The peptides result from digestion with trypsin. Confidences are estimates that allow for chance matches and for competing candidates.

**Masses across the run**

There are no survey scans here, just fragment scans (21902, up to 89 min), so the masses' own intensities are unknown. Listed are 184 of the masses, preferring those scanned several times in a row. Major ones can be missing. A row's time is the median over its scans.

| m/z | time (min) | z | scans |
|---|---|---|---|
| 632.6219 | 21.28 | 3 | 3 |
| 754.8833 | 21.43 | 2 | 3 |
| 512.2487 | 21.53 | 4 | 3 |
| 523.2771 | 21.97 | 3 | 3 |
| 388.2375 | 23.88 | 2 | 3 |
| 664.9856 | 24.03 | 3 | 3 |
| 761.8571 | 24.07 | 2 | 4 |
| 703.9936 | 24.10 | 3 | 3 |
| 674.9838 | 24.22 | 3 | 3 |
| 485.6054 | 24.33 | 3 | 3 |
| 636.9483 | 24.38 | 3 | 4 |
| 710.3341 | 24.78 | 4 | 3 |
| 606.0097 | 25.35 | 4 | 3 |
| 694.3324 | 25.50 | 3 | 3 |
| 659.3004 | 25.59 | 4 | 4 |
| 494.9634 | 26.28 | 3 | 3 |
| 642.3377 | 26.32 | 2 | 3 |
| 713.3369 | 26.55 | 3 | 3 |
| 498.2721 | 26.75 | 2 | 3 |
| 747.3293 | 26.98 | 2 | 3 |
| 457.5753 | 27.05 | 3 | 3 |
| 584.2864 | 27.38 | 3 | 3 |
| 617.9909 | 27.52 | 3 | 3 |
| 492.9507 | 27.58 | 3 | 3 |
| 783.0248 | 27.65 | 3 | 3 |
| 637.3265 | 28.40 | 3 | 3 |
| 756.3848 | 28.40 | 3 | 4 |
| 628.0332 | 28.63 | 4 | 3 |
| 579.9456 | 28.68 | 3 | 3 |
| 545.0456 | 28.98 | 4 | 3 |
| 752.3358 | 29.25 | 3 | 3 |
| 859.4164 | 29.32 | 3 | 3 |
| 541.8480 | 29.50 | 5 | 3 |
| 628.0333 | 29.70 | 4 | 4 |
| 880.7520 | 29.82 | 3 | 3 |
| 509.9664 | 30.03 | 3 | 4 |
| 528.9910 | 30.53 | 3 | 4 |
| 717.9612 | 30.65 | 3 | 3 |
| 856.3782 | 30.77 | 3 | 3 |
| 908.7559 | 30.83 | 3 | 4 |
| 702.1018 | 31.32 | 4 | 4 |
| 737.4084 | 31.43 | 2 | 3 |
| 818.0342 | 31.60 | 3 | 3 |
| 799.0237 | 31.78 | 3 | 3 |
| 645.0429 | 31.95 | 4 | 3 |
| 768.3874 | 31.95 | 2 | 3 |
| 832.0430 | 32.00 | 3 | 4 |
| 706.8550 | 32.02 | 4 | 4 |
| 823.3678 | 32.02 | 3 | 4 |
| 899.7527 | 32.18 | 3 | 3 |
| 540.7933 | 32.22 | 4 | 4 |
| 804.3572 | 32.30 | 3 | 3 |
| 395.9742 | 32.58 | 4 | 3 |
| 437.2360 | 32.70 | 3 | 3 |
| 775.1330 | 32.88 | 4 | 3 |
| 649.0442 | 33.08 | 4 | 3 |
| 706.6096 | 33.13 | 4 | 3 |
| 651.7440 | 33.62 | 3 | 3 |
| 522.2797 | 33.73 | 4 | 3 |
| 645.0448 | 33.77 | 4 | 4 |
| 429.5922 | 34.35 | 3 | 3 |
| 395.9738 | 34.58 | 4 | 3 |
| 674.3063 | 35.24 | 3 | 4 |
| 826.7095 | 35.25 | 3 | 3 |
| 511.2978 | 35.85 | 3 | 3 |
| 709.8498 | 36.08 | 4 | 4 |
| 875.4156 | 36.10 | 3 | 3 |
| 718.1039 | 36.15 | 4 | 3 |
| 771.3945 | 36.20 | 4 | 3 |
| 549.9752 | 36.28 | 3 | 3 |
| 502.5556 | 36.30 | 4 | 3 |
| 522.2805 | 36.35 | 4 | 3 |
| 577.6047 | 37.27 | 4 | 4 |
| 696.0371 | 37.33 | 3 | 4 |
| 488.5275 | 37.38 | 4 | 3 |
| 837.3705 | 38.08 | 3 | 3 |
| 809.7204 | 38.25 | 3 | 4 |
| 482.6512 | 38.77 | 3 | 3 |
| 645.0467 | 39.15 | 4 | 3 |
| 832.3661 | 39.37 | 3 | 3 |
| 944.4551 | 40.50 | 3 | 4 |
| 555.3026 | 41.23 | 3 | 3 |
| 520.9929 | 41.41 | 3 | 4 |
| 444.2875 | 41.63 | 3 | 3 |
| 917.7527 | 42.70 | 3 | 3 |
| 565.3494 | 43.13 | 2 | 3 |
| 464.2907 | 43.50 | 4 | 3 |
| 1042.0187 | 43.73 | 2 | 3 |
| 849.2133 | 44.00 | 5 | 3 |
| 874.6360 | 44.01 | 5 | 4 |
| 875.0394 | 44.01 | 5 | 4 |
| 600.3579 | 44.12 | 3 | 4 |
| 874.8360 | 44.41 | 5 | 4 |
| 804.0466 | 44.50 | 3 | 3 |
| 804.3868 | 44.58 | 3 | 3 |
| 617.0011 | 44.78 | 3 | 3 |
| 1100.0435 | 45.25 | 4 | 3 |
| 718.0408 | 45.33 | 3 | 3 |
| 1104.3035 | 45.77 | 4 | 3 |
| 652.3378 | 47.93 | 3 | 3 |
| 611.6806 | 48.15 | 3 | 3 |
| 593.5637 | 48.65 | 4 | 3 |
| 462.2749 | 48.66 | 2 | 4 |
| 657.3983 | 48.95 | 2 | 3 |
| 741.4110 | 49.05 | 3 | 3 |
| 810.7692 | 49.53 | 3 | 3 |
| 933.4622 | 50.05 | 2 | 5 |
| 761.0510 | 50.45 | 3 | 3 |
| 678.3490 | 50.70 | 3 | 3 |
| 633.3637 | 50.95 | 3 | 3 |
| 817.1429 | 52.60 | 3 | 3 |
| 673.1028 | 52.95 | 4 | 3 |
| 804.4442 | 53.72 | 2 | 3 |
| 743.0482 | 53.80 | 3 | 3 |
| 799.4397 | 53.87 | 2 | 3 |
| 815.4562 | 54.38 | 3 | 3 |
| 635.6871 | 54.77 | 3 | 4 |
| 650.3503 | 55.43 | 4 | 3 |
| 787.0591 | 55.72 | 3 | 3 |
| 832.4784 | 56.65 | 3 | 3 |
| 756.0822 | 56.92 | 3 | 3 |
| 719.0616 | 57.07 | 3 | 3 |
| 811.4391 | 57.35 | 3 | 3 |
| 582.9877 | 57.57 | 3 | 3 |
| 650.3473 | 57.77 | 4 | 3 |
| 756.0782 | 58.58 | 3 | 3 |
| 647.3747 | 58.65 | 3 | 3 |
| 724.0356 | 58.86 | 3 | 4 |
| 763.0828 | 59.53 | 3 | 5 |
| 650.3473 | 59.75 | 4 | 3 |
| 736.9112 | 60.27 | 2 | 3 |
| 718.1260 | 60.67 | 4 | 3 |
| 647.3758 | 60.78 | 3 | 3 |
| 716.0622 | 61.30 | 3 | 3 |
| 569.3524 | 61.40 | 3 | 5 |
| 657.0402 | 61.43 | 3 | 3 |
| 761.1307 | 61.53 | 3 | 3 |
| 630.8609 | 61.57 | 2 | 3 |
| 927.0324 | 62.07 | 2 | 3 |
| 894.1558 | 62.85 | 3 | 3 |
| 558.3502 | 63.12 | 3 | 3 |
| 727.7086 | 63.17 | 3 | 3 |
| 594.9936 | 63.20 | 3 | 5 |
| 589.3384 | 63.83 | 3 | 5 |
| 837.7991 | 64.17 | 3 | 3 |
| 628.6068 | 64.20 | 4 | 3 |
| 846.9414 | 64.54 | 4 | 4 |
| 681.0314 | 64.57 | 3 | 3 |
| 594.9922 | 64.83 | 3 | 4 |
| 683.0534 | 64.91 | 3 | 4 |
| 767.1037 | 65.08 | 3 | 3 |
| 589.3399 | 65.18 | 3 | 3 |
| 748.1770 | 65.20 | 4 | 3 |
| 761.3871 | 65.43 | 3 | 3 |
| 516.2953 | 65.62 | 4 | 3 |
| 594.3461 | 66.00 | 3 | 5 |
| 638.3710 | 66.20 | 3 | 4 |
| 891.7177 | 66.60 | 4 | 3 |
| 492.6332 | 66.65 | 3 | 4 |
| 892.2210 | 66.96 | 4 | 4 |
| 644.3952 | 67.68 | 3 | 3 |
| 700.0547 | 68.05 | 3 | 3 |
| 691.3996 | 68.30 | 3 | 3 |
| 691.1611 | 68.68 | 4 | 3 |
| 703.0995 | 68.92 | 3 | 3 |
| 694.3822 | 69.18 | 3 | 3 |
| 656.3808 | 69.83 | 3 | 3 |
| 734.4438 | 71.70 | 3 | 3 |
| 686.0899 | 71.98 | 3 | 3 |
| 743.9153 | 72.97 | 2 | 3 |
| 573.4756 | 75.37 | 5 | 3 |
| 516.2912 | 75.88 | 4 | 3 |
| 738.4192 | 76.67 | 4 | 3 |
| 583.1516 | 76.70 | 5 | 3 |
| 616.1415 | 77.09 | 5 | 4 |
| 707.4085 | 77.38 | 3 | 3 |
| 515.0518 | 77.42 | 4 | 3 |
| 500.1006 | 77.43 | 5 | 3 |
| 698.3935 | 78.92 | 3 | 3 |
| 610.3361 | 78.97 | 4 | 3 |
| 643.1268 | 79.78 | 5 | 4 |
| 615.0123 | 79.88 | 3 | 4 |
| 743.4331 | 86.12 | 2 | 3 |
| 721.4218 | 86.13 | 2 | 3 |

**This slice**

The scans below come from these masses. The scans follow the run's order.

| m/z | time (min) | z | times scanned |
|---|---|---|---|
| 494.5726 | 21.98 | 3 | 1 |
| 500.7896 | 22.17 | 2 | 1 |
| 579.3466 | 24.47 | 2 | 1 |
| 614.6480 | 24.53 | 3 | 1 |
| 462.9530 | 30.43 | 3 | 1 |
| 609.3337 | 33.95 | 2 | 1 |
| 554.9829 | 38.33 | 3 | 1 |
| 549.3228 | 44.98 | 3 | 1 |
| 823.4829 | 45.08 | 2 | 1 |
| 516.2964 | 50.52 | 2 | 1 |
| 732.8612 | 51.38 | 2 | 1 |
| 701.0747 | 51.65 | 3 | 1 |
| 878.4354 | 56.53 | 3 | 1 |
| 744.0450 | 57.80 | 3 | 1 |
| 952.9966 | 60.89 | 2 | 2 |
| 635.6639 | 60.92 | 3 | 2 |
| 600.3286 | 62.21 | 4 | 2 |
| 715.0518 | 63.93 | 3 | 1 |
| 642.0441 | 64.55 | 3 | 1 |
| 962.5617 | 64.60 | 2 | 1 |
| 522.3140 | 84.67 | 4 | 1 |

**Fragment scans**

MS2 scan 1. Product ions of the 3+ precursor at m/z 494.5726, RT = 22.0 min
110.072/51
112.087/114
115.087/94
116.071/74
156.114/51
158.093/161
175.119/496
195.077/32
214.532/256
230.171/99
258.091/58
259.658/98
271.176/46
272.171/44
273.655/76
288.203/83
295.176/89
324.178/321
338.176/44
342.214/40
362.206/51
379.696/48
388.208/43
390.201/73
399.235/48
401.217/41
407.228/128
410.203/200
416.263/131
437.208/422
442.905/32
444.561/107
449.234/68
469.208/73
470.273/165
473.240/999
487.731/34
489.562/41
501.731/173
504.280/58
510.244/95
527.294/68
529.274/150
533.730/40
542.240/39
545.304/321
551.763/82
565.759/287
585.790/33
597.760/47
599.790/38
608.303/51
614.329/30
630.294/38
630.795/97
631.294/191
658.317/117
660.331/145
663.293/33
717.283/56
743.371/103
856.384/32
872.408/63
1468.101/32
Identified fragments: 175.119 -> y1 +R; 288.203 -> y2 +I; 416.263 -> y3 +Q; 545.304 -> y4 +E; 660.331 -> y5 +D; 390.201 -> b1 +(tmt)-C(cam); 273.655 -> b2^2+ +R; 338.176 -> b3^2+ +E; 469.208 -> b5^2+ +M(ox)D; 533.730 -> b6^2+ +E; 597.760 -> b7^2+ +Q; 158.093 -> y1-NH3; 271.176 -> y2-NH3; 399.235 -> y3-NH3; 527.294 -> y4-H2O; 743.371 -> y6-CH4SO; 872.408 -> y7-CH4SO; 529.274 -> b2-NH3; 658.317 -> b3-NH3; 362.206 -> a1; 473.240 -> precursor-CH4SO^3+; 112.087 -> imm. R-NH3; 230.171 -> tag ion
Matches:
#1 (tmt)-C(cam)REM(ox)DEQIR 0.99

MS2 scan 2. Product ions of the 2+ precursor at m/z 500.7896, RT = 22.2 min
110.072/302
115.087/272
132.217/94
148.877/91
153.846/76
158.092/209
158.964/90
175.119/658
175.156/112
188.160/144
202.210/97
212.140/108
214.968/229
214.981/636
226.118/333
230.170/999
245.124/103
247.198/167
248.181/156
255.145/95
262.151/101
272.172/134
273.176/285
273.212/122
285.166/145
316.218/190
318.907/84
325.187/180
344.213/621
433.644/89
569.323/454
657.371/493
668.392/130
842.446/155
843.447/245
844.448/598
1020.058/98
Identified fragments: 175.119 -> y1 +R; 262.151 -> y2 +S; 657.371 -> y6; 344.213 -> b1 +(tmt)-N; 569.323 -> b3 +PQ; 668.392 -> b4 +V; 158.092 -> y1-NH3; 245.124 -> y2-NH3; 316.218 -> a1; 325.187 -> PQV internal; 230.170 -> tag ion
Matches:
#1 (tmt)-NPQVASR 0.98

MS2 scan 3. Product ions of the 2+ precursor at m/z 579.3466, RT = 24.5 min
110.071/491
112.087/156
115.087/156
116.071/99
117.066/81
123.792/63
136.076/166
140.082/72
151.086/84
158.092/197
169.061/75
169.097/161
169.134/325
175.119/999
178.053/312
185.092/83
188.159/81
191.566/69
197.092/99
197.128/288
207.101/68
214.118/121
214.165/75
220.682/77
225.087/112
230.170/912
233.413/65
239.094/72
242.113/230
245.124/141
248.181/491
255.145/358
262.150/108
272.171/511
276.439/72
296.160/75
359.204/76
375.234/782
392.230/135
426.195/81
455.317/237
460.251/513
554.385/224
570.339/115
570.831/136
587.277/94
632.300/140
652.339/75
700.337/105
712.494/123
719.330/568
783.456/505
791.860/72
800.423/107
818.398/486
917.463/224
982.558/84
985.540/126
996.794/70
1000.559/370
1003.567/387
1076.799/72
Identified fragments: 175.119 -> y1 +R; 262.150 -> y2 +S; 375.234 -> y3 +L; 800.423 -> y7; 455.317 -> b2 +K(tmt)P; 554.385 -> b3 +V; 783.456 -> b5 +ND; 392.230 -> b5^2+; 158.092 -> y1-NH3; 245.124 -> y2-NH3; 587.277 -> y5-NH3; 570.339 -> precursor-H2O^2+; 570.831 -> precursor-NH3^2+; 426.195 -> PVND internal; 112.087 -> imm. R-NH3; 230.170 -> tag ion
Matches:
#1 K(tmt)PVNDLSR 0.80

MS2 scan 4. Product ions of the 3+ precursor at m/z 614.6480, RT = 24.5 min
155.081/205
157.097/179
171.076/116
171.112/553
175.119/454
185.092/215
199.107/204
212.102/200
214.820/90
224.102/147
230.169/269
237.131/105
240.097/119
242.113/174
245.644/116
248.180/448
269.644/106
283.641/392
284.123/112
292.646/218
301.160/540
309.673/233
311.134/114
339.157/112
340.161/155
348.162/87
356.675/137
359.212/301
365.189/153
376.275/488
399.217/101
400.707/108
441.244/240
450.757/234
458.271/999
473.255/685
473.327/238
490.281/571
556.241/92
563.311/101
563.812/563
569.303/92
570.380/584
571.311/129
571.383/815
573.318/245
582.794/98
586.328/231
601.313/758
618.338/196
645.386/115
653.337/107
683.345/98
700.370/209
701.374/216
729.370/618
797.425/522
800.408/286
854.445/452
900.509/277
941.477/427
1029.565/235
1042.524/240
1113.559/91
Identified fragments: 175.119 -> y1 +R; 458.271 -> y4 +PSV; 586.328 -> y5 +Q; 700.370 -> y6 +N; 797.425 -> y7 +P; 399.217 -> y7^2+; 854.445 -> y8 +G; 941.477 -> y9 +S; 1042.524 -> y10 +T; 1113.559 -> y11 +A; 359.212 -> b1 +(tmt)-E; 473.255 -> b2 +N; 601.313 -> b3 +Q; 729.370 -> b4 +Q; 800.408 -> b5 +A; 441.244 -> y4-NH3; 569.303 -> y5-NH3; 683.345 -> y6-NH3; 573.318 -> a3; 701.374 -> a4; 224.102 -> SGP-H2O internal; 242.113 -> SGP internal; 340.161 -> PNQ internal; 230.169 -> tag ion
Matches:
#1 (tmt)-ENQQATSGPNQPSVR 0.99

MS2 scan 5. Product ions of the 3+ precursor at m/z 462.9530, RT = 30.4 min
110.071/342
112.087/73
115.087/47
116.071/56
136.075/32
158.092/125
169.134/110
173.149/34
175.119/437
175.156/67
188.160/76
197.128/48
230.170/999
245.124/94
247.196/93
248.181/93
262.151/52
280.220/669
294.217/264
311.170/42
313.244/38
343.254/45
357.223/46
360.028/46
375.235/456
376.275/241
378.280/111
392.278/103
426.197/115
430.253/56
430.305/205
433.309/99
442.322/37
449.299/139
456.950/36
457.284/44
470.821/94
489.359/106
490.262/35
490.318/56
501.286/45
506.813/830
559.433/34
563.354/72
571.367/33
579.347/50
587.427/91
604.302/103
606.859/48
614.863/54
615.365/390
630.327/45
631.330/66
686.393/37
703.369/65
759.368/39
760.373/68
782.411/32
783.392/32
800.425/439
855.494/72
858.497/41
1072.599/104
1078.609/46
Identified fragments: 175.119 -> y1 +R; 262.151 -> y2 +S; 375.235 -> y3 +L; 490.262 -> y4 +D; 604.302 -> y5 +N; 703.369 -> y6 +V; 800.425 -> y7 +P; 587.427 -> b1 +(tmt)-K(tmt); 294.217 -> b1^2+; 392.278 -> b3^2+ +PV; 449.299 -> b4^2+ +N; 506.813 -> b5^2+ +D; 563.354 -> b6^2+ +L; 158.092 -> y1-NH3; 245.124 -> y2-NH3; 357.223 -> y3-H2O; 782.411 -> y7-H2O; 783.392 -> y7-NH3; 559.433 -> a1; 456.950 -> precursor-H2O^3+; 169.134 -> PV-CO internal; 197.128 -> PV internal; 311.170 -> PVN internal; 426.197 -> PVND internal; 112.087 -> imm. R-NH3; 230.170 -> tag ion; 457.284 -> precursor-H2O^3+ isotope
Matches:
#1 (tmt)-K(tmt)PVNDLSR 0.99

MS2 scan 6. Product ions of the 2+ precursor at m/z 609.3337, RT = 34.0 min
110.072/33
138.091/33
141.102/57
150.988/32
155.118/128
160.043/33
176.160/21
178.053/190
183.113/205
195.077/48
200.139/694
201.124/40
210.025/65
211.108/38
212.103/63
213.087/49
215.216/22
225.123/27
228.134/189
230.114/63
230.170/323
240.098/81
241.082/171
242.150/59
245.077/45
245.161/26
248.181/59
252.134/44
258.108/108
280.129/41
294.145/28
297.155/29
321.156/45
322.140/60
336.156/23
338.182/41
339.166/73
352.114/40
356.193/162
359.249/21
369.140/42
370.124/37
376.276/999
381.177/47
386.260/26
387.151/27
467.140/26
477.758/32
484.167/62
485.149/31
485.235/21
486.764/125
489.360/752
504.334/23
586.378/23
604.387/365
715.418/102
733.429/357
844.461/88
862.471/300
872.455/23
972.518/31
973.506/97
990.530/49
Identified fragments: 376.276 -> y1 +K(tmt); 489.360 -> y2 +I; 604.387 -> y3 +D; 733.429 -> y4 +E; 862.471 -> y5 +E; 990.530 -> y6 +Q; 228.134 -> b2 +NL; 356.193 -> b3 +Q; 485.235 -> b4 +E; 359.249 -> y1-NH3; 586.378 -> y3-H2O; 715.418 -> y4-H2O; 844.461 -> y5-H2O; 972.518 -> y6-H2O; 973.506 -> y6-NH3; 486.764 -> y6-H2O^2+; 211.108 -> b2-NH3; 338.182 -> b3-H2O; 339.166 -> b3-NH3; 200.139 -> a2; 230.114 -> QE-CO internal; 240.098 -> QE-H2O internal; 242.150 -> LQ internal; 245.077 -> ED internal; 258.108 -> QE internal; 369.140 -> QEE-H2O internal; 387.151 -> QEE internal; 230.170 -> tag ion
Matches:
#1 NLQEEDIK(tmt) 0.99

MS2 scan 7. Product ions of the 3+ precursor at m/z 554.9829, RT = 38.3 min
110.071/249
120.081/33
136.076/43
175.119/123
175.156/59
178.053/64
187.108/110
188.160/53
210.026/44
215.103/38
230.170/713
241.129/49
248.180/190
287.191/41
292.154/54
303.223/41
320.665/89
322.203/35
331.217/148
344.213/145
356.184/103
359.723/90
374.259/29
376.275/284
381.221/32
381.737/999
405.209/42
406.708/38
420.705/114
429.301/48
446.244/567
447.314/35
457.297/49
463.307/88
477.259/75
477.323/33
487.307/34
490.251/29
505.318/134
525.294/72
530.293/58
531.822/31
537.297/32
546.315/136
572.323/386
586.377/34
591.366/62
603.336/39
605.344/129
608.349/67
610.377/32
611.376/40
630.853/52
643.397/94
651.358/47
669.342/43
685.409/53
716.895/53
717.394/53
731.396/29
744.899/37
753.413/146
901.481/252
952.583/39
Identified fragments: 376.275 -> y1 +K(tmt); 505.318 -> y2 +E; 381.737 -> y4^2+ +TR; 546.315 -> y7^2+ +ITD; 344.213 -> b1 +(tmt)-N; 457.297 -> b2 +L; 572.323 -> b3 +D; 685.409 -> b4 +I; 901.481 -> b6 +TD; 487.307 -> y2-H2O; 429.301 -> a2; 230.170 -> tag ion
Matches:
#1 (tmt)-NLDITDTREK(tmt) 0.90

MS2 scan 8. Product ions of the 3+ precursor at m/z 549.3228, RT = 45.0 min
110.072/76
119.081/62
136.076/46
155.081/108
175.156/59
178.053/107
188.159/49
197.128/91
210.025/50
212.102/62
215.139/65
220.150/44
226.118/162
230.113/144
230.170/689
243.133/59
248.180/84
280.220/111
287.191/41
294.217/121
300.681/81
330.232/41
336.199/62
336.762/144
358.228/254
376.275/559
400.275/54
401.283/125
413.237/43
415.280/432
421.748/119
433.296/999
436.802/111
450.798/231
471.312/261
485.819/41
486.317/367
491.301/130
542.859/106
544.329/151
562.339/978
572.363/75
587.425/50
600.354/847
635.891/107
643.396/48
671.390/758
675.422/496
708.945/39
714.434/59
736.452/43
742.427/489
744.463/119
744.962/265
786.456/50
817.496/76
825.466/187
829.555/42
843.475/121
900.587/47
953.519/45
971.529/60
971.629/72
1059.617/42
Identified fragments: 376.275 -> y1 +K(tmt); 433.296 -> y2 +G; 562.339 -> y3 +E; 675.422 -> y4 +L; 358.228 -> b1 +(tmt)-Q; 471.312 -> b2 +L; 600.354 -> b3 +E; 671.390 -> b4 +A; 742.427 -> b5 +A; 843.475 -> b6 +T; 971.529 -> b7 +Q; 544.329 -> y3-H2O; 786.456 -> y5-NH3; 825.466 -> b6-H2O; 953.519 -> b7-H2O; 330.232 -> a1; 572.363 -> a3; 643.396 -> a4; 714.434 -> a5; 212.102 -> TQ-H2O internal; 215.139 -> LE-CO internal; 230.113 -> TQ internal; 243.133 -> LE internal; 230.170 -> tag ion
Matches:
#1 (tmt)-QLEAATQLEGK(tmt) 0.99

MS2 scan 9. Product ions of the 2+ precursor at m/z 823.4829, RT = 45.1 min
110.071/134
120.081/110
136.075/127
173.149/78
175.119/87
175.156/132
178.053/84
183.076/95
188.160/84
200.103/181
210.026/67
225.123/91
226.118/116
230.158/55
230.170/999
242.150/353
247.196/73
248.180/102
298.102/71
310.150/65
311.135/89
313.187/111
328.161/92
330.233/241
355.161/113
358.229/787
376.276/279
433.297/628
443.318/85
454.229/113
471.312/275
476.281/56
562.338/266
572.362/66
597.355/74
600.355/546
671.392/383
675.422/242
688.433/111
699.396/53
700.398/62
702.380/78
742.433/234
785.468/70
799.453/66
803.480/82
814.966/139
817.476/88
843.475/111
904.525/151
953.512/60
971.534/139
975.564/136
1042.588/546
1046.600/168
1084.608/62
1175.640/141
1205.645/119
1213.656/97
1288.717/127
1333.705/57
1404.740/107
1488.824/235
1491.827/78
Same neutral mass as scan 8, in a different charge state and at about the same time. Shared peaks include scan 8's b4, b5, b6, b7, y1, y2, y3 and y4.
Identified fragments: 376.276 -> y1 +K(tmt); 433.297 -> y2 +G; 562.338 -> y3 +E; 675.422 -> y4 +L; 803.480 -> y5 +Q; 904.525 -> y6 +T; 975.564 -> y7 +A; 1046.600 -> y8 +A; 1175.640 -> y9 +E; 1288.717 -> y10 +L; 358.229 -> b1 +(tmt)-Q; 471.312 -> b2 +L; 600.355 -> b3 +E; 671.392 -> b4 +A; 742.433 -> b5 +A; 843.475 -> b6 +T; 971.534 -> b7 +Q; 1084.608 -> b8 +L; 1213.656 -> b9 +E; 785.468 -> y5-H2O; 953.512 -> b7-H2O; 330.233 -> a1; 443.318 -> a2; 572.362 -> a3; 814.966 -> precursor-NH3^2+; 242.150 -> QL internal; 230.170 -> tag ion
Matches:
#1 (tmt)-QLEAATQLEGK(tmt) 0.99

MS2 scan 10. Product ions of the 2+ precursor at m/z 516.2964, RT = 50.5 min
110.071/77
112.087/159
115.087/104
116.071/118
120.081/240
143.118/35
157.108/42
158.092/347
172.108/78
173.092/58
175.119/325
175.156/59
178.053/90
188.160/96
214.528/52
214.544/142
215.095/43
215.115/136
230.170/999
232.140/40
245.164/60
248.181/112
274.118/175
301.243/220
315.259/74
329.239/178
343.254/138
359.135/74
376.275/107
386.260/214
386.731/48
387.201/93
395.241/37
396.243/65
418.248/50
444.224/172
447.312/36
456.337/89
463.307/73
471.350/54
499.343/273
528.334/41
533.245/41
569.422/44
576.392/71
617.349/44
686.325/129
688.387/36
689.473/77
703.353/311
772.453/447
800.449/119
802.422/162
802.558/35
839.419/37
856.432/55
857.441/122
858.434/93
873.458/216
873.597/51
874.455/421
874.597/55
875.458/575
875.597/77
Identified fragments: 175.119 -> y1 +R; 232.140 -> y2 +G; 533.245 -> y5 +N(-nh3)GF; 703.353 -> y7 +GI; 329.239 -> b1 +(tmt)-V; 386.260 -> b2 +G; 499.343 -> b3 +I; 800.449 -> b6 +N(-nh3)GF; 157.108 -> y1-H2O; 158.092 -> y1-NH3; 215.115 -> y2-NH3; 686.325 -> y7-NH3; 301.243 -> a1; 471.350 -> a3; 772.453 -> a6; 359.135 -> N(-nh3)GFG internal; 112.087 -> imm. R-NH3; 120.081 -> imm. F; 230.170 -> tag ion
Matches:
#1 (tmt)-VGIN(-nh3)GFGR 0.55

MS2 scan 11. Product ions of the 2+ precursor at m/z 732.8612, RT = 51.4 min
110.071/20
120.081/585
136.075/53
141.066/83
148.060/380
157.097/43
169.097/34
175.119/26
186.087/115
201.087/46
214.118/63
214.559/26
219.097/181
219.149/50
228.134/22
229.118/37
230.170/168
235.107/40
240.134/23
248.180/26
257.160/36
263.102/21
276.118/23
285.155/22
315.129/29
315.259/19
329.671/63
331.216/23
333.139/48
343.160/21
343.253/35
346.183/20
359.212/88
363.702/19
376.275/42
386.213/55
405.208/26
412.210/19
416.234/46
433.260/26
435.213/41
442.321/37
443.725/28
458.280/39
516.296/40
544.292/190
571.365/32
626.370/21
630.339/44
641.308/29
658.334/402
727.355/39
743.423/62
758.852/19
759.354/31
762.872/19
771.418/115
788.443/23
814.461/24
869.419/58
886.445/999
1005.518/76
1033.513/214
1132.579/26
Identified fragments: 148.060 -> y1 +E; 219.097 -> y2 +A; 276.118 -> y3 +G; 333.139 -> y4 +G; 359.212 -> b1 +(tmt)-E; 416.234 -> b2 +G; 544.292 -> b3 +Q; 658.334 -> b4 +N; 771.418 -> b5 +L; 886.445 -> b6 +D; 1033.513 -> b7 +F; 1132.579 -> b8 +V; 201.087 -> y2-H2O; 315.129 -> y4-H2O; 641.308 -> b4-NH3; 869.419 -> b6-NH3; 331.216 -> a1; 516.296 -> a3; 630.339 -> a4; 743.423 -> a5; 1005.518 -> a7; 157.097 -> VG internal; 186.087 -> GQ internal; 214.118 -> VGG internal; 228.134 -> NL internal; 229.118 -> LD internal; 235.107 -> DF-CO internal; 263.102 -> DF internal; 285.155 -> VGGA internal; 343.160 -> NLD internal; 120.081 -> imm. F; 230.170 -> tag ion
Matches:
#1 (tmt)-EGQNLDFVGGAE 0.99

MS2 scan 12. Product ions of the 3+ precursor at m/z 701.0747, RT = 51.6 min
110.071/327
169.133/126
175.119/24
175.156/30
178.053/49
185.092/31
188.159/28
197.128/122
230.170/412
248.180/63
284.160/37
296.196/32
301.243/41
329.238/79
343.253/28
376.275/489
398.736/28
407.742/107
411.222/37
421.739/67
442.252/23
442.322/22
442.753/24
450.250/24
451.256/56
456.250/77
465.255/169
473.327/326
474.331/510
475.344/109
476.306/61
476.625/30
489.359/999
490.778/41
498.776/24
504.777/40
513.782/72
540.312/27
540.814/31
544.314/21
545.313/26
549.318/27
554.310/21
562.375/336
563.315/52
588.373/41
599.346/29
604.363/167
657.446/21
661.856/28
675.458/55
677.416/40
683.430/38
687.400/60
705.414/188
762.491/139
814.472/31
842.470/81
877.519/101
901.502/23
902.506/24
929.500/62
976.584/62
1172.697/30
Identified fragments: 376.275 -> y1 +K(tmt); 475.344 -> y2 +V; 562.375 -> y3 +S; 675.458 -> y4 +I; 762.491 -> y5 +S; 877.519 -> y6 +D; 976.584 -> y7 +V; 1172.697 -> y9 +PV; 329.238 -> b1 +(tmt)-V; 476.306 -> b2 +F; 604.363 -> b3 +Q; 705.414 -> b4 +T; 842.470 -> b5 +H; 421.739 -> b5^2+; 929.500 -> b6 +S; 465.255 -> b6^2+; 513.782 -> b7^2+ +P; 563.315 -> b8^2+ +V; 657.446 -> y4-H2O; 687.400 -> b4-H2O; 456.250 -> b6-H2O^2+; 504.777 -> b7-H2O^2+; 554.310 -> b8-H2O^2+; 661.856 -> b10-NH3^2+; 301.243 -> a1; 677.416 -> a4; 814.472 -> a5; 901.502 -> a6; 169.133 -> PV-CO internal; 185.092 -> SP internal; 197.128 -> PV internal; 284.160 -> SPV internal; 296.196 -> PVV internal; 411.222 -> PVVD internal; 110.071 -> imm. H; 230.170 -> tag ion; 902.506 -> a6 isotope
Matches:
#1 (tmt)-VFQTHSPVVDSISVK(tmt) 0.99

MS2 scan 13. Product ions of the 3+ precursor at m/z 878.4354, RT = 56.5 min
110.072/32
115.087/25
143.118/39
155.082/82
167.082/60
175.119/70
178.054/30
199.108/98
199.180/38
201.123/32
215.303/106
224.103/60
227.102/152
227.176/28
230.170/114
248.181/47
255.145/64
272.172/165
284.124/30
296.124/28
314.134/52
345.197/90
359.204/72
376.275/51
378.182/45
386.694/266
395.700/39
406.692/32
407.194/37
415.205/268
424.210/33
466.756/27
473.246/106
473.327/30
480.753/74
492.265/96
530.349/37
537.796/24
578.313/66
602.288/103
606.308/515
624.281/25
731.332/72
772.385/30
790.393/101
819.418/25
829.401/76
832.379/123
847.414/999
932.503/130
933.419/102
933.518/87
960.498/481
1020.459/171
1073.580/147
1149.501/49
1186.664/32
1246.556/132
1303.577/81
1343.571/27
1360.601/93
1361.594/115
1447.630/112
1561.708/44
Identified fragments: 175.119 -> y1 +R; 272.172 -> y2 +P; 359.204 -> y3 +S; 473.246 -> y4 +N; 602.288 -> y5 +E; 731.332 -> y6 +E; 832.379 -> y7 +T; 933.419 -> y8 +T; 1020.459 -> y9 +S; 1149.501 -> y10 +E; 1246.556 -> y11 +P; 1303.577 -> y12 +G; 1360.601 -> y13 +G; 1447.630 -> y14 +S; 345.197 -> b1 +(tmt)-D; 492.265 -> b2 +F; 606.308 -> b3 +N; 790.393 -> b5 +PS; 847.414 -> b6 +G; 960.498 -> b7 +I; 1073.580 -> b8 +I; 1186.664 -> b9 +L; 255.145 -> y2-NH3; 1343.571 -> y13-NH3; 772.385 -> b5-H2O; 829.401 -> b6-H2O; 578.313 -> a3; 819.418 -> a6; 932.503 -> a7; 155.082 -> GP internal; 199.108 -> PE-CO internal; 199.180 -> II-CO internal; 201.123 -> LS internal; 227.102 -> PE internal; 227.176 -> II internal; 284.124 -> GPE internal; 296.124 -> PES-H2O internal; 314.134 -> PES internal; 230.170 -> tag ion; 1361.594 -> y13 isotope
Matches:
#1 (tmt)-DFNPSGIILSGGPESTTEENSPR 0.99

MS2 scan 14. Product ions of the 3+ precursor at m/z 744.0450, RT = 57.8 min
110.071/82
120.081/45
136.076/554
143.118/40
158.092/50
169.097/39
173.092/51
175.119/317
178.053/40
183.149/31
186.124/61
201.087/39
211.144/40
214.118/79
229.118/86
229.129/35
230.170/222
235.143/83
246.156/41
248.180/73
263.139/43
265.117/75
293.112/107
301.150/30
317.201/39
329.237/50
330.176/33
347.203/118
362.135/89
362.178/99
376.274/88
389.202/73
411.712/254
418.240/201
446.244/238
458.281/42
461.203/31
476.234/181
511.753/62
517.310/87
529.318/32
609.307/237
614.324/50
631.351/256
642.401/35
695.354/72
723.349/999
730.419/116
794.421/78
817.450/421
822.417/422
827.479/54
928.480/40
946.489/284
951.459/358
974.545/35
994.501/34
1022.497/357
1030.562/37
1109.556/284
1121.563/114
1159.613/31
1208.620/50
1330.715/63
Identified fragments: 175.119 -> y1 +R; 246.156 -> y2 +A; 347.203 -> y3 +T; 418.240 -> y4 +A; 517.310 -> y5 +V; 631.351 -> y6 +N; 730.419 -> y7 +V; 817.450 -> y8 +S; 946.489 -> y9 +E; 1109.556 -> y10 +Y; 1208.620 -> y11 +V; 317.201 -> b1 +(tmt)-S; 446.244 -> b2 +E; 609.307 -> b3 +Y; 723.349 -> b4 +N; 822.417 -> b5 +V; 951.459 -> b6 +E; 1022.497 -> b7 +A; 1121.563 -> b8 +V; 158.092 -> y1-NH3; 229.129 -> y2-NH3; 330.176 -> y3-NH3; 614.324 -> y6-NH3; 928.480 -> y9-H2O; 695.354 -> a4; 794.421 -> a5; 994.501 -> a7; 173.092 -> AT internal; 186.124 -> NV-CO internal; 201.087 -> EA internal; 214.118 -> NV internal; 229.118 -> VE internal; 235.143 -> VY-CO internal; 263.139 -> VY internal; 265.117 -> EY-CO internal; 293.112 -> EY internal; 301.150 -> SVN internal; 136.076 -> imm. Y; 230.170 -> tag ion
Matches:
#1 (tmt)-SEYNVEAVYESVNVATAR 0.99

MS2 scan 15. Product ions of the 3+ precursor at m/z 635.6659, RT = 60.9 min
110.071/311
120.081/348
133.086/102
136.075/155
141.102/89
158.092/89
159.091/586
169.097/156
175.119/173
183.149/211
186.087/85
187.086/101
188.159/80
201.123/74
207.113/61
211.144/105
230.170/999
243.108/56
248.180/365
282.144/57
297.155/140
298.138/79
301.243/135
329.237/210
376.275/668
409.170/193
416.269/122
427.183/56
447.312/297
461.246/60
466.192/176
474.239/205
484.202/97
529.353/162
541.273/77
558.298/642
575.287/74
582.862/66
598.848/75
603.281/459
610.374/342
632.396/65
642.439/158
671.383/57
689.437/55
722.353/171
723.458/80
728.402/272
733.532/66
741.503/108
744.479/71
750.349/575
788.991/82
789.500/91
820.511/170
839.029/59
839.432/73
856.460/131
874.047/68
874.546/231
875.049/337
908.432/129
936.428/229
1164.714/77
Identified fragments: 175.119 -> y1 +R; 461.246 -> y4 +AQS; 558.298 -> y5 +P; 671.383 -> y6 +L; 728.402 -> y7 +G; 856.460 -> y8 +Q; 474.239 -> b2 +(tmt)-ED; 603.281 -> b3 +E; 750.349 -> b4 +F; 936.428 -> b5 +W; 158.092 -> y1-NH3; 541.273 -> y5-NH3; 839.432 -> y8-NH3; 575.287 -> a3; 722.353 -> a4; 908.432 -> a5; 297.155 -> PAQ internal; 120.081 -> imm. F; 159.091 -> imm. W; 230.170 -> tag ion
Matches:
#1 (tmt)-EDEFWLQGLPAQSR 0.90
Looks chimeric with: (tmt)-VSLIVC(cam)SALK(tmt)K(tmt), 3+, precursor 635.74. Ions: 376.275 -> y1; 416.269 -> b2; 529.353 -> b3; 642.439 -> b4; 733.532 -> y2; 741.503 -> b5; 1164.714 -> y6

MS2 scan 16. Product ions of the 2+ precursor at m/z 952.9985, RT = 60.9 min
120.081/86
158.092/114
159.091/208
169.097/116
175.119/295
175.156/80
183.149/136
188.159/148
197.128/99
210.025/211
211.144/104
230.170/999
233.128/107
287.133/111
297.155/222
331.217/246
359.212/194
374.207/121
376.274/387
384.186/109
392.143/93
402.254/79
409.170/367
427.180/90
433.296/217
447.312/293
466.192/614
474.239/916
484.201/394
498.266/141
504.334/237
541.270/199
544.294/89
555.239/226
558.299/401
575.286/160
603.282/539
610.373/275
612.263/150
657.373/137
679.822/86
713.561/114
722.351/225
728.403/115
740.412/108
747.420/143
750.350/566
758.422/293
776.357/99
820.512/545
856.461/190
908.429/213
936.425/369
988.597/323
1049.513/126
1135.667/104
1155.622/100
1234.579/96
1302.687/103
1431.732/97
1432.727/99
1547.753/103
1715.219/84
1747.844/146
Same neutral mass as scan 15, at another charge and at about the same time. Recurring here: scan 15's b2, b3, b4, b5, y1, y5, y7 and y8.
Identified fragments: 175.119 -> y1 +R; 558.299 -> y5; 728.403 -> y7 +GL; 856.461 -> y8 +Q; 1155.622 -> y10 +WL; 1302.687 -> y11 +F; 1431.732 -> y12 +E; 359.212 -> b1 +(tmt)-E; 474.239 -> b2 +D; 603.282 -> b3 +E; 750.350 -> b4 +F; 936.425 -> b5 +W; 1049.513 -> b6 +L; 1234.579 -> b8 +QG; 158.092 -> y1-NH3; 541.270 -> y5-NH3; 331.217 -> a1; 575.286 -> a3; 722.351 -> a4; 908.429 -> a5; 287.133 -> AQS internal; 297.155 -> PAQ internal; 384.186 -> PAQS internal; 392.143 -> DEF internal; 120.081 -> imm. F; 159.091 -> imm. W; 230.170 -> tag ion; 1432.727 -> y12 isotope
Matches:
#1 (tmt)-EDEFWLQGLPAQSR 0.90

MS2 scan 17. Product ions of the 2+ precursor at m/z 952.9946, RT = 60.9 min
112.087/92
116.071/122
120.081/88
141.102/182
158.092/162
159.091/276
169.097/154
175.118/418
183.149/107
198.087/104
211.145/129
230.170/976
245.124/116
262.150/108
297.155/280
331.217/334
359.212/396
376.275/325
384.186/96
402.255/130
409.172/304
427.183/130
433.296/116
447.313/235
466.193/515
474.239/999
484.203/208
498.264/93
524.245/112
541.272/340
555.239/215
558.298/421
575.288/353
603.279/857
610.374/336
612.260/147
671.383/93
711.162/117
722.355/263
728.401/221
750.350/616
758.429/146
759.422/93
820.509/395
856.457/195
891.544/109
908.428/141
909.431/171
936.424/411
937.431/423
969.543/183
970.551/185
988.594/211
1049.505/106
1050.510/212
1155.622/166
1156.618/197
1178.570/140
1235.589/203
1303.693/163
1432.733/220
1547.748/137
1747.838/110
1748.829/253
Same neutral mass as scan 15, at another charge and at about the same time. Recurring here: that scan's b3, b4, b5, y1, y5, y6, y7 and y8.
Identified fragments: 175.118 -> y1 +R; 262.150 -> y2 +S; 558.298 -> y5 +PAQ; 671.383 -> y6 +L; 728.401 -> y7 +G; 856.457 -> y8 +Q; 969.543 -> y9 +L; 1155.622 -> y10 +W; 359.212 -> b1 +(tmt)-E; 474.239 -> b2 +D; 603.279 -> b3 +E; 750.350 -> b4 +F; 936.424 -> b5 +W; 1049.505 -> b6 +L; 158.092 -> y1-NH3; 245.124 -> y2-NH3; 541.272 -> y5-NH3; 331.217 -> a1; 575.288 -> a3; 722.355 -> a4; 908.428 -> a5; 141.102 -> PA-CO internal; 169.097 -> PA internal; 183.149 -> LP-CO internal; 211.145 -> LP internal; 297.155 -> PAQ internal; 384.186 -> PAQS internal; 112.087 -> imm. R-NH3; 120.081 -> imm. F; 159.091 -> imm. W; 230.170 -> tag ion; 937.431 -> b5 isotope; 970.551 -> y9 isotope; 1156.618 -> y10 isotope
Matches:
#1 (tmt)-EDEFWLQGLPAQSR 0.90

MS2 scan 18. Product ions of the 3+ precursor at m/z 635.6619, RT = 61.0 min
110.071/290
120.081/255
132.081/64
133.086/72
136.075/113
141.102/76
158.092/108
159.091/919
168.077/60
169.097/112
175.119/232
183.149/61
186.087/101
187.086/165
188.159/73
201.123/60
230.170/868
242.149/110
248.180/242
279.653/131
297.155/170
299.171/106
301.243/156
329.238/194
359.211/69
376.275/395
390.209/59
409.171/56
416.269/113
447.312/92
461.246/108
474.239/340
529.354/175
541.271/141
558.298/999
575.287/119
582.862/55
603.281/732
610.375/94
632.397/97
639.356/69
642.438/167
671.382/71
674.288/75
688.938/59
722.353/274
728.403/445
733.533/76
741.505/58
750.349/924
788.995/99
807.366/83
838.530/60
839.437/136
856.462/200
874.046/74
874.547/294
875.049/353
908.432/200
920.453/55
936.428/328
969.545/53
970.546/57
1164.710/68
Same neutral mass as scan 17, at another charge and at about the same time. The peaks in common include scan 17's b4, b5, y1, y5, y6, y7, y8 and y9.
Identified fragments: 175.119 -> y1 +R; 390.209 -> y3 +QS; 461.246 -> y4 +A; 558.298 -> y5 +P; 279.653 -> y5^2+; 671.382 -> y6 +L; 728.403 -> y7 +G; 856.462 -> y8 +Q; 969.545 -> y9 +L; 359.211 -> b1 +(tmt)-E; 474.239 -> b2 +D; 603.281 -> b3 +E; 750.349 -> b4 +F; 936.428 -> b5 +W; 158.092 -> y1-NH3; 541.271 -> y5-NH3; 839.437 -> y8-NH3; 575.287 -> a3; 722.353 -> a4; 908.432 -> a5; 141.102 -> PA-CO internal; 169.097 -> PA internal; 186.087 -> QG internal; 242.149 -> LQ internal; 297.155 -> PAQ internal; 299.171 -> LQG internal; 120.081 -> imm. F; 159.091 -> imm. W; 230.170 -> tag ion; 970.546 -> y9 isotope
Matches:
#1 (tmt)-EDEFWLQGLPAQSR 0.99
Looks chimeric with: (tmt)-VSLIVC(cam)SALK(tmt)K(tmt), 3+, precursor 635.74. Ions: 376.275 -> y1; 416.269 -> b2; 529.354 -> b3; 642.438 -> b4; 733.533 -> y2; 741.505 -> b5; 1164.710 -> y6

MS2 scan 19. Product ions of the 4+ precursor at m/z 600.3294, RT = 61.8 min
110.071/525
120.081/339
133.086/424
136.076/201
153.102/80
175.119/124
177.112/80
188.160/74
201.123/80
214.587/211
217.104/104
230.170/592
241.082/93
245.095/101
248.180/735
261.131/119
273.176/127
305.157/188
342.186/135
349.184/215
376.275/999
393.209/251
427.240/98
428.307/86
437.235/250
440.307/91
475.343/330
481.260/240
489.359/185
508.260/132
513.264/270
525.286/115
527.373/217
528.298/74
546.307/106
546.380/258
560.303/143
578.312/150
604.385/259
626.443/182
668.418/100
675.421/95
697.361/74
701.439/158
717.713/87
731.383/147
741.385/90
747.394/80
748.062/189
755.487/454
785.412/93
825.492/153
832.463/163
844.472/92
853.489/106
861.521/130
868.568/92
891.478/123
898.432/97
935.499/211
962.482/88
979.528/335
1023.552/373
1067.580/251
Identified fragments: no assignments
Matches: unassigned

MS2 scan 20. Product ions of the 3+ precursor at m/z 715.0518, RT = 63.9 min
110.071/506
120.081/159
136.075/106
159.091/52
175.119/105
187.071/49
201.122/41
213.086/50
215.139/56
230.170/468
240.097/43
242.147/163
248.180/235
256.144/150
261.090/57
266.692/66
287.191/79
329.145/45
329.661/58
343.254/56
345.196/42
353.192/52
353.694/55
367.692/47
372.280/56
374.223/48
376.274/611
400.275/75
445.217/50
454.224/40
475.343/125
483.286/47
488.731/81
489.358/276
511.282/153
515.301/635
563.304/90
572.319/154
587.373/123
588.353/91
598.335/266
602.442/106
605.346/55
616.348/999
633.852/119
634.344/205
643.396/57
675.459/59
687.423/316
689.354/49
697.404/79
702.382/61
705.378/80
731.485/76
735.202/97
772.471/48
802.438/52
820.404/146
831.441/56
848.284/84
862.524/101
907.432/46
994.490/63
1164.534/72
Identified fragments: 376.274 -> y1 +K(tmt); 489.358 -> y2 +L; 602.442 -> y3 +L; 731.485 -> y4 +E; 862.524 -> y5 +M; 563.304 -> b3 +(tmt)-TTM; 634.344 -> b4 +A; 705.378 -> b5 +A; 820.404 -> b6 +D; 907.432 -> b7 +S; 1164.534 -> b10-H2O; 230.170 -> tag ion
Matches:
#1 (tmt)-TTMAADSSSTVMELLK(tmt) 0.99

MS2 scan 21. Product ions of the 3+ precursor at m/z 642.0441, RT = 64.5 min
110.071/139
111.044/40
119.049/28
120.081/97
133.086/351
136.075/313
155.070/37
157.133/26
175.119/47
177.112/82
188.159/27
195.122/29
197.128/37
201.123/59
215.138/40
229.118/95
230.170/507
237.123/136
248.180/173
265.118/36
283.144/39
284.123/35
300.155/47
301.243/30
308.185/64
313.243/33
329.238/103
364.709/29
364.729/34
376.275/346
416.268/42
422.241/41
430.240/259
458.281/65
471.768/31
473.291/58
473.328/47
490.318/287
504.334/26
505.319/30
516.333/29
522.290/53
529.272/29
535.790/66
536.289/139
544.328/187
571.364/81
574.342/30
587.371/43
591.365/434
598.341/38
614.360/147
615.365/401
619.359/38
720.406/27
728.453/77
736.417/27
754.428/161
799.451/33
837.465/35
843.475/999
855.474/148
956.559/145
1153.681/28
Identified fragments: 376.275 -> y1 +K(tmt); 490.318 -> y2 +N; 591.365 -> y3 +T; 754.428 -> y4 +Y; 855.474 -> y5 +T; 329.238 -> b1 +(tmt)-V; 416.268 -> b2 +S; 544.328 -> b3 +Q; 615.365 -> b4 +A; 728.453 -> b5 +L; 843.475 -> b6 +D; 956.559 -> b7 +I; 473.291 -> y2-NH3; 574.342 -> y3-NH3; 736.417 -> y4-H2O; 837.465 -> y5-H2O; 598.341 -> b4-NH3; 301.243 -> a1; 516.333 -> a3; 587.371 -> a4; 197.128 -> LT-H2O internal; 201.123 -> LD-CO internal; 215.138 -> LT internal; 229.118 -> LD internal; 237.123 -> TY-CO internal; 265.118 -> TY internal; 300.155 -> ALD internal; 136.075 -> imm. Y; 230.170 -> tag ion
Matches:
#1 (tmt)-VSQALDILTYTNK(tmt) 0.99

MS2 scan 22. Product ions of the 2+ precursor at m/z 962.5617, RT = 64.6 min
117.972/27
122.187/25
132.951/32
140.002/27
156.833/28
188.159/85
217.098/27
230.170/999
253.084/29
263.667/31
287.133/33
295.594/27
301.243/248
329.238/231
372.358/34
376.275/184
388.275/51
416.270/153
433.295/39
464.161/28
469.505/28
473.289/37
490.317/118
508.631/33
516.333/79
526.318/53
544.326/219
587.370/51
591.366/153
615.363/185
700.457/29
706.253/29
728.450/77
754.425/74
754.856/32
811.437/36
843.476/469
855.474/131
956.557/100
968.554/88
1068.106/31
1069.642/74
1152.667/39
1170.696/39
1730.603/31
The same neutral mass as scan 21, at another charge and at about the same time. Shared peaks include scan 21's b5, b6, b7, y1, y2, y3, y4 and y5.
Identified fragments: 376.275 -> y1 +K(tmt); 490.317 -> y2 +N; 591.366 -> y3 +T; 754.425 -> y4 +Y; 855.474 -> y5 +T; 968.554 -> y6 +L; 329.238 -> b1 +(tmt)-V; 416.270 -> b2 +S; 544.326 -> b3 +Q; 615.363 -> b4 +A; 728.450 -> b5 +L; 843.476 -> b6 +D; 956.557 -> b7 +I; 1069.642 -> b8 +L; 1170.696 -> b9 +T; 473.289 -> y2-NH3; 526.318 -> b3-H2O; 1152.667 -> b9-H2O; 301.243 -> a1; 388.275 -> a2; 516.333 -> a3; 587.370 -> a4; 700.457 -> a5; 287.133 -> SQA internal; 230.170 -> tag ion
Matches:
#1 (tmt)-VSQALDILTYTNK(tmt) 0.99

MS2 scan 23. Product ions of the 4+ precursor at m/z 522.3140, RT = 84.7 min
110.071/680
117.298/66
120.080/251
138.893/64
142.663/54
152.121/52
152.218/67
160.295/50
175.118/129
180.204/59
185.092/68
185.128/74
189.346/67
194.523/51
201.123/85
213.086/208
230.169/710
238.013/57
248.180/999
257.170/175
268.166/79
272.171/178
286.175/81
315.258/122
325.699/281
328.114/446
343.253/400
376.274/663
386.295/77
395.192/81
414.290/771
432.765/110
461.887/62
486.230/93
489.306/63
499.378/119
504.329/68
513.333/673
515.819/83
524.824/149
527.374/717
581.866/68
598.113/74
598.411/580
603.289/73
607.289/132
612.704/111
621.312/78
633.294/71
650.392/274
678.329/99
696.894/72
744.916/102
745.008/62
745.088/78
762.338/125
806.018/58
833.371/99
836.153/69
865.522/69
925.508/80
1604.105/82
Identified fragments: 376.274 -> y1 +K(tmt); 513.333 -> y2 +H; 257.170 -> y2^2+; 650.392 -> y3 +H; 325.699 -> y3^2+; 432.765 -> y5^2+ +TL; 489.306 -> y6^2+ +I; 524.824 -> y7^2+ +A; 744.916 -> y11^2+; 343.253 -> b1 +(tmt)-I; 414.290 -> b2 +A; 527.374 -> b3 +I; 598.411 -> b4 +A; 925.508 -> b7 +PDD; 515.819 -> y7-H2O^2+; 315.258 -> a1; 386.295 -> a2; 499.378 -> a3; 185.092 -> PD-CO internal; 185.128 -> AI internal; 213.086 -> PD internal; 268.166 -> AIT-H2O internal; 286.175 -> AIT internal; 328.114 -> PDD internal; 110.071 -> imm. H; 230.169 -> tag ion
Matches:
#1 (tmt)-IAIAPDDIAITLHHK(tmt) 0.99

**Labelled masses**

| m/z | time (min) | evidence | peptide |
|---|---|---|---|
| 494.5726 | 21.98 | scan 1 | (tmt)-C(cam)REM(ox)DEQIR |
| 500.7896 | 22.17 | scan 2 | (tmt)-NPQVASR |
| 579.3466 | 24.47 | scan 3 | K(tmt)PVNDLSR (uncertain) |
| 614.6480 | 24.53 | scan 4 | (tmt)-ENQQATSGPNQPSVR |
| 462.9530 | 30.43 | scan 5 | (tmt)-K(tmt)PVNDLSR |
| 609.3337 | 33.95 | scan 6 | NLQEEDIK(tmt) |
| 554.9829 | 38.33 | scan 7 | (tmt)-NLDITDTREK(tmt) |
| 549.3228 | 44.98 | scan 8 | (tmt)-QLEAATQLEGK(tmt) |
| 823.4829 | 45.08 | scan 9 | (tmt)-QLEAATQLEGK(tmt) |
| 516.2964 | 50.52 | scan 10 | (tmt)-VGIN(-nh3)GFGR (uncertain) |
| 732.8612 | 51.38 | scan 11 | (tmt)-EGQNLDFVGGAE |
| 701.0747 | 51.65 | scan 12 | (tmt)-VFQTHSPVVDSISVK(tmt) |
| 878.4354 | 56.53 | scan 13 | (tmt)-DFNPSGIILSGGPESTTEENSPR |
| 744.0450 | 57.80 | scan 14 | (tmt)-SEYNVEAVYESVNVATAR |
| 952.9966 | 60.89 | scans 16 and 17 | (tmt)-EDEFWLQGLPAQSR |
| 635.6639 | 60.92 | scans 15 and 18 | (tmt)-EDEFWLQGLPAQSR |
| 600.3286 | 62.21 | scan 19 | not assigned |
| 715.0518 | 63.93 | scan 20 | (tmt)-TTMAADSSSTVMELLK(tmt) |
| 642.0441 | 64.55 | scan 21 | (tmt)-VSQALDILTYTNK(tmt) |
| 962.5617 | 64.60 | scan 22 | (tmt)-VSQALDILTYTNK(tmt) |
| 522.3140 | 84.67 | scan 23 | (tmt)-IAIAPDDIAITLHHK(tmt) |